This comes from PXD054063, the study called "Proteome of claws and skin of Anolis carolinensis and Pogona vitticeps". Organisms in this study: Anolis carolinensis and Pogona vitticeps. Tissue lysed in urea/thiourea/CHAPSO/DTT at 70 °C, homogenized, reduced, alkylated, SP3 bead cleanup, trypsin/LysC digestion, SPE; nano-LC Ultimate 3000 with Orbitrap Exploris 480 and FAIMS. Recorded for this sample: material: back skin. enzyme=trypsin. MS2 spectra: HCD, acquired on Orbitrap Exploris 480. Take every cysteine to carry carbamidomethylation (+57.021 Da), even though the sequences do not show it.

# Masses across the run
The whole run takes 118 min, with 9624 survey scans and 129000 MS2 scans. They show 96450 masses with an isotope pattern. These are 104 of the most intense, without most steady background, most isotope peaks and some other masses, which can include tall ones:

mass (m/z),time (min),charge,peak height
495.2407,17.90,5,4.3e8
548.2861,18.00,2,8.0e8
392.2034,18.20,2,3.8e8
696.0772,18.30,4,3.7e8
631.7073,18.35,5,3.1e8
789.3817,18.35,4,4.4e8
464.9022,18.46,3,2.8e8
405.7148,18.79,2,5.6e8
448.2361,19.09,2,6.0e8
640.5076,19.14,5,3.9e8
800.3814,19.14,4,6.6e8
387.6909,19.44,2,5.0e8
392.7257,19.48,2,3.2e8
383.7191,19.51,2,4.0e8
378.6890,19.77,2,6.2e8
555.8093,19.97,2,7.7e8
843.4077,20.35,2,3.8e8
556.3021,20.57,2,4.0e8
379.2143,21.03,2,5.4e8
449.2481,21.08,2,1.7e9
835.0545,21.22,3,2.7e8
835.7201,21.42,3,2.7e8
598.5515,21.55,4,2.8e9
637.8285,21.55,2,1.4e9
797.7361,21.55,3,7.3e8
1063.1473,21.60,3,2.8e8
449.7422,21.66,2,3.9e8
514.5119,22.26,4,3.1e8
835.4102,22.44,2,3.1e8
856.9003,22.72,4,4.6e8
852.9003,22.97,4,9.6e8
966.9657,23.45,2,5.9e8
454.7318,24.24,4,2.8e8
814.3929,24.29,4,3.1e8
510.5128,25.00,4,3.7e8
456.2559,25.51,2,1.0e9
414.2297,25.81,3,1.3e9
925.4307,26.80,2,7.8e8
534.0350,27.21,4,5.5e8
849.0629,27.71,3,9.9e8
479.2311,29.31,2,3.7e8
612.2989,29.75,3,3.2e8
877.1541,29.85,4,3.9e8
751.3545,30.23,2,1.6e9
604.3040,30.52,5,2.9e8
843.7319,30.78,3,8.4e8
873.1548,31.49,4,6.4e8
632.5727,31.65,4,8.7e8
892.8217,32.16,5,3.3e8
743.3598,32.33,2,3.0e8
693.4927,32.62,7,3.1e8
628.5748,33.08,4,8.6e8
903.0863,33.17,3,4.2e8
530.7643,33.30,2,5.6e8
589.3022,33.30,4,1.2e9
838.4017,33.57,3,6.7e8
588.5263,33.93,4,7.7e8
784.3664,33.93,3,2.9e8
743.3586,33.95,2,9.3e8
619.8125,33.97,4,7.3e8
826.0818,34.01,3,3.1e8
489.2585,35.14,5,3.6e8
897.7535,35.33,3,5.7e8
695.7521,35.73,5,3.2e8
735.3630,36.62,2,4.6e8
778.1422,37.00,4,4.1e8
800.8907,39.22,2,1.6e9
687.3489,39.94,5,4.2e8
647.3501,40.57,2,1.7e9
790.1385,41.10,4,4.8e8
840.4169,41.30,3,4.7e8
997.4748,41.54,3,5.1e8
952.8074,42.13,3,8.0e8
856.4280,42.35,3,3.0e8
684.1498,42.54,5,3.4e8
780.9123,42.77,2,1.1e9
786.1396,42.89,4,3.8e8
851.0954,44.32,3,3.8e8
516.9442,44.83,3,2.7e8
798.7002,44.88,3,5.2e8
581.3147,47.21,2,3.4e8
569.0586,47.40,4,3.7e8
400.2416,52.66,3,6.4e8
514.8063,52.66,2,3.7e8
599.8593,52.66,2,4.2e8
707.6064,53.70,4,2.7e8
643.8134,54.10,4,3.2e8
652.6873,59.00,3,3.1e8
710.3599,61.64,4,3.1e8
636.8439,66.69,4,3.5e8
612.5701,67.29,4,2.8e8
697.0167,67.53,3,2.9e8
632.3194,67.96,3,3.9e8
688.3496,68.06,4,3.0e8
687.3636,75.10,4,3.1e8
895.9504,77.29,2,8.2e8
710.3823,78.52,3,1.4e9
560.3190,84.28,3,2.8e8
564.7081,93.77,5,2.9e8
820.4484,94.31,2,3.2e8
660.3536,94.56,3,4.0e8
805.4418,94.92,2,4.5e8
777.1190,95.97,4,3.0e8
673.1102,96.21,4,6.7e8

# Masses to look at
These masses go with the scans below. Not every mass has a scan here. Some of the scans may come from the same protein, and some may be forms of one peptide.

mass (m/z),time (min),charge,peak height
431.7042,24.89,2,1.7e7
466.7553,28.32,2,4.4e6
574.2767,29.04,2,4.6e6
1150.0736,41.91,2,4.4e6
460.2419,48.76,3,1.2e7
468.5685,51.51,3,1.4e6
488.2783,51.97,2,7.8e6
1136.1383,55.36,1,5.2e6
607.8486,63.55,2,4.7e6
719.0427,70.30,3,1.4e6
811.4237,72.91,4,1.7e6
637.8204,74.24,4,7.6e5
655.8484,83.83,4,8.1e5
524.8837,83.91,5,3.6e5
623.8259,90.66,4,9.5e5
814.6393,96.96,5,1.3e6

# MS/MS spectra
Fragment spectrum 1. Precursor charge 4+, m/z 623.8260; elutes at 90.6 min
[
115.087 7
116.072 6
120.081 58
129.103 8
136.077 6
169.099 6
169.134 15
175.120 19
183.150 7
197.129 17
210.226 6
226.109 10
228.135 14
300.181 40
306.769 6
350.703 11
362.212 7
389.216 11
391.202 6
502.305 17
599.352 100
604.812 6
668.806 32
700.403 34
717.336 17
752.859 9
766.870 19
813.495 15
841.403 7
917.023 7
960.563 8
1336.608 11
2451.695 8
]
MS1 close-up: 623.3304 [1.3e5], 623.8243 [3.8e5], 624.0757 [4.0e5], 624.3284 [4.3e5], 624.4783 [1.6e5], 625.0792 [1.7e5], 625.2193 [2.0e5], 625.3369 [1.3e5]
Fragment ions: {"y1": 175.120, "y3": 389.216, "y4": 502.305, "y5": 599.352, "y5 2+": 300.181, "y6": 700.403, "y6 2+": 350.703, "y7": 813.495, "y8": 960.563, "b2": 228.135, "b3": 391.202, "b11": 1336.608, "b11 2+": 668.806, "b12 2+": 717.336, "b13 2+": 766.870, "AP internal": 169.099, "PV-CO internal": 169.134, "PV internal": 197.129, "FIT internal": 362.212, "immonium F": 120.081, "immonium Y": 136.077}
Top candidate: LNYKEHDFSMAPVFITPLVDR - 99%

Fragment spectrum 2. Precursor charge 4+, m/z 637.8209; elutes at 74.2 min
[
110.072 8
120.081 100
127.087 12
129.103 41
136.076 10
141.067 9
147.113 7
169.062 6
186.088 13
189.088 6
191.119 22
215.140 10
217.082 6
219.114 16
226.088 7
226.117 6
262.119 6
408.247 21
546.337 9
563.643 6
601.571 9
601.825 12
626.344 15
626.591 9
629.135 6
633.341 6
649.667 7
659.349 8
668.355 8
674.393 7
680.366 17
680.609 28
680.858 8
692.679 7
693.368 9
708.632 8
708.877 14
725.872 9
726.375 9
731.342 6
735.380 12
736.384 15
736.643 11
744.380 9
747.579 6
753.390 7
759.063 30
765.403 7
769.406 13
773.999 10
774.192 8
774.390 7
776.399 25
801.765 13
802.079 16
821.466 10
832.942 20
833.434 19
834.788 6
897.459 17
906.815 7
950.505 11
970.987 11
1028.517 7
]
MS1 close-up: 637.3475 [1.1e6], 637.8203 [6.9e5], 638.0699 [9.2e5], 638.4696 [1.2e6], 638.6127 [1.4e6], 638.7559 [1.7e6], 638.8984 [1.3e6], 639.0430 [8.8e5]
Fragment ions: {"y1": 147.113, "y5": 546.337, "y6": 674.393, "y7": 821.466, "y8": 950.505, "y11 2+": 668.355, "y12 2+": 725.872, "y13 2+": 776.399, "y14 2+": 832.942, "y15 2+": 897.459, "y16 2+": 970.987, "b2": 219.114, "y1-H2O": 129.103, "y11-H2O 2+": 659.349, "a2": 191.119, "immonium F": 120.081, "y12 2+ isotope": 726.375}
Top candidate: FAAGFNFELTDEQKEFQATARK - 99%

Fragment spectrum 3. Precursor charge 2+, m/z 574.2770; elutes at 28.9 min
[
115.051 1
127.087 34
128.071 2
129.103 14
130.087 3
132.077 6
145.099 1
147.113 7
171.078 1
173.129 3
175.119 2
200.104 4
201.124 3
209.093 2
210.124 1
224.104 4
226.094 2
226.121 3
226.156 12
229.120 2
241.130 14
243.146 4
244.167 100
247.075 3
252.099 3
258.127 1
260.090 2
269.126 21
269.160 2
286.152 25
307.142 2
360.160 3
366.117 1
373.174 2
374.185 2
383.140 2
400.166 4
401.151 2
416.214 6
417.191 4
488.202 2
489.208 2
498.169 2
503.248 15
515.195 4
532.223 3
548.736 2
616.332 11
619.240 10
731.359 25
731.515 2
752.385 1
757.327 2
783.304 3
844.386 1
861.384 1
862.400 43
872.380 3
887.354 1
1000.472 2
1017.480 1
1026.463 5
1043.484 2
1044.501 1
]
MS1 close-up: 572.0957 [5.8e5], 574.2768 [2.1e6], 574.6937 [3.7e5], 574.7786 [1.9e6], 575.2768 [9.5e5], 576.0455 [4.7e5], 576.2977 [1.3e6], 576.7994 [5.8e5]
Fragment ions: {"y1": 147.113, "y2": 244.167, "y4": 416.214, "y5": 503.248, "y6": 616.332, "y7": 731.359, "y8": 862.400, "b2": 286.152, "b3": 417.191, "b4": 532.223, "y1-H2O": 129.103, "y1-NH3": 130.087, "y2-H2O": 226.156, "y8-H2O": 844.386, "b2-NH3": 269.126, "b3-NH3": 400.166, "b4-NH3": 515.195, "b8-NH3": 887.354, "IS-CO internal": 173.129, "IS internal": 201.124, "DI internal": 229.120, "MD internal": 247.075, "SGD internal": 260.090, "MDI internal": 360.160, "DISG internal": 373.174}
Top candidate: NK[+43.0058]MDISGDPK - 90%

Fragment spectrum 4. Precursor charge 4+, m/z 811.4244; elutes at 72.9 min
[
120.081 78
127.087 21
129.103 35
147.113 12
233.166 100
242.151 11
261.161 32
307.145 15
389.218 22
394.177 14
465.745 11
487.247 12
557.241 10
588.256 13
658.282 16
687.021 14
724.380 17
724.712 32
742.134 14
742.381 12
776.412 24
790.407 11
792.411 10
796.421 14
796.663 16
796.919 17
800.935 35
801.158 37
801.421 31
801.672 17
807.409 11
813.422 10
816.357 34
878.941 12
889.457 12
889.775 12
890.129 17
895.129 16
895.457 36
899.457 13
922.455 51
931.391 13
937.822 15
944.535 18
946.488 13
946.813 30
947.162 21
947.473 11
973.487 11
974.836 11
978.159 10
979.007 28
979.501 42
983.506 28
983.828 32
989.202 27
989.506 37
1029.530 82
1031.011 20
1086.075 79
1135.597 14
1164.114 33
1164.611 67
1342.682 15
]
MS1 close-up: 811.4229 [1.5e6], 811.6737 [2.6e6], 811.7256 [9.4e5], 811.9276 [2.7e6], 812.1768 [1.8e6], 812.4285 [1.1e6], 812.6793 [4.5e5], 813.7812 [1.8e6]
Fragment ions: {"y1": 147.113, "y2": 307.145, "y3": 394.177, "y4": 557.241, "y5": 658.282, "y7": 816.357, "y8": 931.391, "y10 2+": 588.256, "y15 2+": 878.941, "y16 2+": 922.455, "y17 2+": 979.007, "y18 2+": 1029.530, "y19 2+": 1086.075, "y19 3+": 724.380, "y20 2+": 1135.597, "y21 2+": 1164.114, "y21 3+": 776.412, "y24 3+": 895.129, "b2": 261.161, "b3": 389.218, "b8": 973.487, "b8 2+": 487.247, "b26 3+": 979.501, "y1-H2O": 129.103, "a2": 233.166, "LQ internal": 242.151, "immonium F": 120.081, "y19 3+ isotope": 724.712, "y24 3+ isotope": 895.457, "y21 2+ isotope": 1164.611}
Top candidate: FLQK[+43.0058]NNQGVLTLSIRKPSPFDSATYSCK - 85%

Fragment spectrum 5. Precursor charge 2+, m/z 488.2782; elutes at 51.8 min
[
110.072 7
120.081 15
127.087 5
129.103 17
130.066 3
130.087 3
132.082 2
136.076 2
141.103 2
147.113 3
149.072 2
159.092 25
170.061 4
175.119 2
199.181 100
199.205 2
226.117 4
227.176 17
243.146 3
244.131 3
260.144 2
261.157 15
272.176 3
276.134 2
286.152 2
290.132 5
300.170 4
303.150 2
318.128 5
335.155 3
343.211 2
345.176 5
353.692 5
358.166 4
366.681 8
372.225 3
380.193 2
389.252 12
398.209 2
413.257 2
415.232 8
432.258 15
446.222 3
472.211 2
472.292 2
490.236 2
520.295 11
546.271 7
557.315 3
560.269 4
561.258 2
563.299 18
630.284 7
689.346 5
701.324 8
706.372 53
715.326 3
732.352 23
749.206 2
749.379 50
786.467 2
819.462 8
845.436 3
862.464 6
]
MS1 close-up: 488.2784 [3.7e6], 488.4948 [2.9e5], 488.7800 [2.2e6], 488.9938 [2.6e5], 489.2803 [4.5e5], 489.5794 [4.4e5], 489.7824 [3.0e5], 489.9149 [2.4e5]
Fragment ions: {"y1": 147.113, "y2": 261.157, "y3": 432.258, "y4": 563.299, "y5": 749.379, "y6": 862.464, "b2": 227.176, "b3": 413.257, "y1-H2O": 129.103, "y1-NH3": 130.087, "y2-H2O": 243.146, "y2-NH3": 244.131, "y3-NH3": 415.232, "y4-NH3": 546.271, "y5-NH3": 732.352, "y5-NH3 2+": 366.681, "y6-NH3": 845.436, "a2": 199.181, "IW-CO internal": 272.176, "K[+43.0058]N internal": 286.152, "WM-CO internal": 290.132, "IW internal": 300.170, "MK[+43.0058] internal": 303.150, "WM internal": 318.128, "immonium W": 159.092}
Top candidate: IIWMK[+43.0058]NK - 90%

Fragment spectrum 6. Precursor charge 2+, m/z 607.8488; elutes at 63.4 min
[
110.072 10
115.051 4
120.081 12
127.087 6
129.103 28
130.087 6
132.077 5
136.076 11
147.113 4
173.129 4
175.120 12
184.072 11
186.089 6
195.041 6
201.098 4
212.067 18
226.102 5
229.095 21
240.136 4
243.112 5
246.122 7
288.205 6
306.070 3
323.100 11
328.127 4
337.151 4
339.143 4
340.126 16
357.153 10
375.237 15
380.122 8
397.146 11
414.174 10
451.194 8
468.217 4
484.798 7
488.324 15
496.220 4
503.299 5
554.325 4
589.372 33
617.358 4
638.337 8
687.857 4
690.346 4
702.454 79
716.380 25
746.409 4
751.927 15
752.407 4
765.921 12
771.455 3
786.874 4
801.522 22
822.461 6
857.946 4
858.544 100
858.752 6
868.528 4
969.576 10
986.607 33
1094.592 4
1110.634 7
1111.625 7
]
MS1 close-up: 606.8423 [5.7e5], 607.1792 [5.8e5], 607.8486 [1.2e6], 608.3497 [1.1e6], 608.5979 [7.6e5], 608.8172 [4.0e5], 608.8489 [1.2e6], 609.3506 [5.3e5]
Fragment ions: {"y1": 175.120, "y2": 288.205, "y3": 375.237, "y4": 488.324, "y5": 589.372, "y6": 702.454, "y7": 801.522, "y8": 858.544, "y9": 986.607, "b2": 229.095, "b3": 357.153, "b4": 414.174, "y9-NH3": 969.576, "y9-H2O 2+": 484.798, "b2-NH3": 212.067, "b3-H2O": 339.143, "b3-NH3": 340.126, "b4-NH3": 397.146, "b5-NH3": 496.220, "a2": 201.098, "QG internal": 186.089, "NQ internal": 243.112}
Top candidate: NNQGVLTLSIR - 99%

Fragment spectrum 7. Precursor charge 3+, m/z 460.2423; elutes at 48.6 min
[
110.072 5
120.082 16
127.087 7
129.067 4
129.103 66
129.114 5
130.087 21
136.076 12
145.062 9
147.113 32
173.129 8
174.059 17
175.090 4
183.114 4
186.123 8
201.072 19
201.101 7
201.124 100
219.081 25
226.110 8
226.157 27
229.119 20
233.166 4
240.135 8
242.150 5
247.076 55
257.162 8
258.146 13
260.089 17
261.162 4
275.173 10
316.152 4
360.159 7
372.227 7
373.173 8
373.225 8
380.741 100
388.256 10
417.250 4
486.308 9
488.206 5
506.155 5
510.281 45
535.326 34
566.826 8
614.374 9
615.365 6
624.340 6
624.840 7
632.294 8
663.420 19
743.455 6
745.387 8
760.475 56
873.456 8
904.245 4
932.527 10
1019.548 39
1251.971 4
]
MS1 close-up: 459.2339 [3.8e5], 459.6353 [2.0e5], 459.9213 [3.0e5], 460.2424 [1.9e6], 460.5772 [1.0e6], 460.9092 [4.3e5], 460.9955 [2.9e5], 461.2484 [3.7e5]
Fragment ions: {"y1": 147.113, "y2": 275.173, "y3": 388.256, "y4": 535.326, "y5": 663.420, "y6": 760.475, "y6 2+": 380.741, "y8": 932.527, "y9": 1019.548, "y9 2+": 510.281, "y10 2+": 566.826, "y11 2+": 624.340, "b2": 247.076, "b3": 360.159, "y1-H2O": 129.103, "y1-NH3": 130.087, "y2-H2O": 257.162, "y2-NH3": 258.146, "y6-NH3": 743.455, "y6-NH3 2+": 372.227, "a2": 219.081, "SG internal": 145.062, "IS-CO internal": 173.129, "IS-H2O internal": 183.114, "IS internal": 201.124, "PK internal": 226.157, "DI internal": 229.119, "FL-CO internal": 233.166, "LQ internal": 242.150, "SGD internal": 260.089, "FL internal": 261.162, "DIS internal": 316.152, "DISG internal": 373.173, "PKF internal": 373.225, "PKFL internal": 486.308, "immonium F": 120.082, "y11 2+ isotope": 624.840}
Top candidate: MDISGDPKFLQK - 99%

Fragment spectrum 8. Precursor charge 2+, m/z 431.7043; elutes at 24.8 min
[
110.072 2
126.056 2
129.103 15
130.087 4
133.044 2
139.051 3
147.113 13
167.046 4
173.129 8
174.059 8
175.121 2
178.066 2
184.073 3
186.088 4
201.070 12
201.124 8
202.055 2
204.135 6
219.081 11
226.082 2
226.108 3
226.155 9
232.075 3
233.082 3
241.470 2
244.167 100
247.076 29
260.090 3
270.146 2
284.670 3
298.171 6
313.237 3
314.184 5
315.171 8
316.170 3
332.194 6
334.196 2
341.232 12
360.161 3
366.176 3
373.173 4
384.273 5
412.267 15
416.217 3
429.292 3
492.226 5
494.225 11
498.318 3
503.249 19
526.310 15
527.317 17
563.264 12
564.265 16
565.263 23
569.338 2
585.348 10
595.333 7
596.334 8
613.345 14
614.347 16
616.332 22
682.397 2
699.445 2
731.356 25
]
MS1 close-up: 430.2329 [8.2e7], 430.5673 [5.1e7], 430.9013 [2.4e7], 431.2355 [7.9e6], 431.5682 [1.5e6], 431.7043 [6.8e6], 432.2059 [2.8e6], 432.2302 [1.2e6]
Relative to scan 7, this peptide measures about 516.31 Da lighter. The peaks in common include scan 7's b2, b3 and y1. Shifted by that mass: that scan's y6 to 244.167 (y2 here), y8 to 416.217 (y4 here), y9 to 503.249 (y5 here).
Fragment ions: {"y1": 147.113, "y2": 244.167, "y4": 416.217, "y5": 503.249, "y6": 616.332, "y7": 731.356, "b2": 247.076, "b3": 360.161, "y1-H2O": 129.103, "y1-NH3": 130.087, "y2-H2O": 226.155, "a2": 219.081, "SGD internal": 260.090, "DISG internal": 373.173}
Top candidate: MDISGDPK - 99%

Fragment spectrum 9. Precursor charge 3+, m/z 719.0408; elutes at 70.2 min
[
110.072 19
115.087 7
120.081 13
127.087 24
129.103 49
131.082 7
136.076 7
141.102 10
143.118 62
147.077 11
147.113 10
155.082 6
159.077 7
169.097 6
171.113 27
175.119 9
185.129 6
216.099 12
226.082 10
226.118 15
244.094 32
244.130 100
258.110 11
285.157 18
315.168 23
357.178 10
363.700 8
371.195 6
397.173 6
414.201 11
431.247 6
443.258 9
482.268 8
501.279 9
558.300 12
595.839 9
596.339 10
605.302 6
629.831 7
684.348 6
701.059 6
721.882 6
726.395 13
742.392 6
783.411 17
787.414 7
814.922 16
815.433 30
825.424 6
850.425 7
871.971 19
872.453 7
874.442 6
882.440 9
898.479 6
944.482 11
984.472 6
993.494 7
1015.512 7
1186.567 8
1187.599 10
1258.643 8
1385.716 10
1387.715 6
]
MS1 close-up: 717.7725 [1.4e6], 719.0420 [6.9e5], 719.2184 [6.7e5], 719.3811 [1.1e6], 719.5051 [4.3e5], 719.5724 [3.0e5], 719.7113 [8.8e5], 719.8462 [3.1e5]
Fragment ions: {"y1": 147.077, "y2": 244.130, "y3": 315.168, "y4": 443.258, "y10": 1187.599, "y11": 1258.643, "y11 2+": 629.831, "y13 2+": 721.882, "y15 2+": 814.922, "b2": 171.113, "b3": 285.157, "b4": 414.201, "y2-H2O": 226.118, "b4-NH3": 397.173, "b13-H2O 2+": 684.348, "a2": 143.118, "GEA internal": 258.110, "NEL internal": 357.178, "LGEA internal": 371.195}
Top candidate: AVNELGEAIAECKLDVKAPQ - 99%

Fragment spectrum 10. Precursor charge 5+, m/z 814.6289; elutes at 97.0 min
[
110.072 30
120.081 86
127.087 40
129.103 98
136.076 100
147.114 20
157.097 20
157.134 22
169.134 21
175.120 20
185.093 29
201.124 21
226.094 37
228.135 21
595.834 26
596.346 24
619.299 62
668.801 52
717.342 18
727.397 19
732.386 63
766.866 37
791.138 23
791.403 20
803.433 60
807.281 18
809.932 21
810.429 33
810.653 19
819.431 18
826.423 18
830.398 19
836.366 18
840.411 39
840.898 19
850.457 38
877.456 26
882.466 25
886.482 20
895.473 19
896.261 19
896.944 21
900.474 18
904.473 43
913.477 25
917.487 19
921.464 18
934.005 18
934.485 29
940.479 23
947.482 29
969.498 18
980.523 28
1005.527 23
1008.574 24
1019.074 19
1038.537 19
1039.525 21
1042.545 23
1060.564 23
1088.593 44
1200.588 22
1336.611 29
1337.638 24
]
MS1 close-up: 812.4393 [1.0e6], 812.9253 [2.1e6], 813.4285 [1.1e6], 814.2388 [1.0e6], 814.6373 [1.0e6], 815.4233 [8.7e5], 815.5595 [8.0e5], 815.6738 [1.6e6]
Against scan 1, the neutral mass is about 1576.83 Da heavier. Shared peaks include scan 1's b2, b11, b11 2+, b12 2+, b13 2+ and y1. Moved by the same mass, divided by the ion's charge: scan 1's y5 2+ to 1088.593 (y20 2+ here).
Fragment ions: {"y1": 175.120, "y5": 619.299, "y6": 732.386, "y7": 803.433, "y8": 904.473, "y9": 1005.527, "y20 2+": 1088.593, "b2": 228.135, "b11": 1336.611, "b11 2+": 668.801, "b12 2+": 717.342, "b13 2+": 766.866, "b14 2+": 840.411, "b15 2+": 896.944, "b16 2+": 947.482, "TV internal": 201.124, "immonium H": 110.072, "immonium F": 120.081, "immonium Y": 136.076}
Top candidate: LNYKEHDFSMAPVFITPLVDRTVVAGYTTALNCAVR - 90%

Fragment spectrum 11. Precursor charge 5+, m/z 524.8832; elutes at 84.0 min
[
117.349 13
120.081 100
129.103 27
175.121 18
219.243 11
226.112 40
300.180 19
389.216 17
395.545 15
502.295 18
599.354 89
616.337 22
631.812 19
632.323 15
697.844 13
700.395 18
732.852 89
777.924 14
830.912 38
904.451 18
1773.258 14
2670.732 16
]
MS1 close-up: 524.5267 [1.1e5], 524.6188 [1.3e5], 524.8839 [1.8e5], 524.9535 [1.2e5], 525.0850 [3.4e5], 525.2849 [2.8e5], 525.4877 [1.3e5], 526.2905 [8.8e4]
Against scan 1, the neutral mass is about 128.10 Da heavier. Recurring here: scan 1's y1, y3, y4, y5, y5 2+ and y6. Shifted by that mass, divided by the ion's charge: scan 1's b11 2+ to 732.852 (b12 2+ here), b13 2+ to 830.912 (b14 2+ here).
Fragment ions: {"y1": 175.121, "y3": 389.216, "y4": 502.295, "y5": 599.354, "y5 2+": 300.180, "y6": 700.395, "b10 2+": 631.812, "b12 2+": 732.852, "b14 2+": 830.912, "b15 2+": 904.451, "immonium F": 120.081}
Top candidate: KLNYKEHDFSMAPVFITPLVDR - 90%

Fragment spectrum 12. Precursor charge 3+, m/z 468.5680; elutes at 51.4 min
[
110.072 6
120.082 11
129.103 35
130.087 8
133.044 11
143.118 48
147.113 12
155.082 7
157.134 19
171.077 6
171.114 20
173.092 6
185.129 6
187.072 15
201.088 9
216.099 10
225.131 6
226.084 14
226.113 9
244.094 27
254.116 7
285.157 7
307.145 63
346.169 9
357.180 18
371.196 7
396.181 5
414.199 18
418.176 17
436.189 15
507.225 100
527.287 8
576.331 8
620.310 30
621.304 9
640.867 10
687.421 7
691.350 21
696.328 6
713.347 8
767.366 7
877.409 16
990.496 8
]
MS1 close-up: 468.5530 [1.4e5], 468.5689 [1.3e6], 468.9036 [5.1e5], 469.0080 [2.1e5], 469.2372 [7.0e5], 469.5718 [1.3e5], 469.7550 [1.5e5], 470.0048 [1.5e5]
Relative to scan 9, this peptide measures about 751.42 Da lighter. Recurring here: that scan's b2, b3 and b4. Shifted by that mass, divided by the ion's charge: that scan's y10 to 436.189 (y3 here), y11 to 507.225 (y4 here), y11 2+ to 254.116 (y4 2+ here).
Fragment ions: {"y1": 147.113, "y2": 307.145, "y3": 436.189, "y4": 507.225, "y4 2+": 254.116, "y5": 620.310, "y6": 691.350, "y8": 877.409, "y9": 990.496, "b2": 171.114, "b3": 285.157, "b4": 414.199, "b5": 527.287, "b7": 713.347, "y1-H2O": 129.103, "y1-NH3": 130.087, "y3-H2O": 418.176, "b7-NH3": 696.328, "b8-NH3": 767.366, "a2": 143.118, "AI-CO internal": 157.134, "EA-CO internal": 173.092, "AI internal": 185.129, "GE internal": 187.072, "EA internal": 201.088, "NE-CO internal": 216.099, "NE-H2O internal": 226.084, "NE internal": 244.094, "NEL internal": 357.180, "LGEA internal": 371.196, "immonium C(cam)": 133.044}
Top candidate: AVNELGEAIAECK - 99%

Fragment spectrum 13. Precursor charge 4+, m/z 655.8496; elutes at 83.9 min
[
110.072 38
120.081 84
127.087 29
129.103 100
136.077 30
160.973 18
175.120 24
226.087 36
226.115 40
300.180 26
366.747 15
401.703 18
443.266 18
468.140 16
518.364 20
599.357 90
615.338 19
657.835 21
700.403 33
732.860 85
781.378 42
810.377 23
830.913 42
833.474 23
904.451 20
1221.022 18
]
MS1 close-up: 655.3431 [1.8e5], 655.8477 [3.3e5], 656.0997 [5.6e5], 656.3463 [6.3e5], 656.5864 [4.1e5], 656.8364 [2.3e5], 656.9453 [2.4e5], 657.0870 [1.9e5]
Same neutral mass as scan 11, in a different charge state and at about the same time. Shared peaks include scan 11's b12 2+, b14 2+, b15 2+, y1, y5, y5 2+ and y6.
Fragment ions: {"y1": 175.120, "y5": 599.357, "y5 2+": 300.180, "y6": 700.403, "b12 2+": 732.860, "b13 2+": 781.378, "b14 2+": 830.913, "b15 2+": 904.451, "immonium H": 110.072, "immonium F": 120.081, "immonium Y": 136.077}
Top candidate: KLNYKEHDFSMAPVFITPLVDR - 90%

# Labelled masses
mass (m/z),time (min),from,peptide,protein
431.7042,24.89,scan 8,MDISGDPK,MYBPC2
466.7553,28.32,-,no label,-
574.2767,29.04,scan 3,NK[+43.0058]MDISGDPK,MYBPC2
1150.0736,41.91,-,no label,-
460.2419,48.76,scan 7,MDISGDPKFLQK,MYBPC2
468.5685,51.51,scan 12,AVNELGEAIAECK,MYBPC2
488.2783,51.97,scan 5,IIWMK[+43.0058]NK,MYBPC2
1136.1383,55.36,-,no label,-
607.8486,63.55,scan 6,NNQGVLTLSIR,MYBPC2
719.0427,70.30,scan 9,AVNELGEAIAECKLDVKAPQ,MYBPC2
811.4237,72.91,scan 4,FLQK[+43.0058]NNQGVLTLSIRKPSPFDSATYSCK,MYBPC2
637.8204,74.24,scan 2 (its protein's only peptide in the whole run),FAAGFNFELTDEQKEFQATARK,ACADM (rests on one peptide)
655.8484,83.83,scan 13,KLNYKEHDFSMAPVFITPLVDR,MYBPC2
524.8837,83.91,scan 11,KLNYKEHDFSMAPVFITPLVDR,MYBPC2
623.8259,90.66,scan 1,LNYKEHDFSMAPVFITPLVDR,MYBPC2
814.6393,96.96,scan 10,LNYKEHDFSMAPVFITPLVDRTVVAGYTTALNCAVR,MYBPC2

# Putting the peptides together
- Scans 1, 3, 4, 5, 6, 7, 8, 9, 10, 11, 12 and 13: 11 peptides of Myosin-binding protein C, fast-type isoform X1 (MYBPC2, A0A6J0UT60). These scans cover residues 1038-1074 and 1081-1143 of its 1143 residues.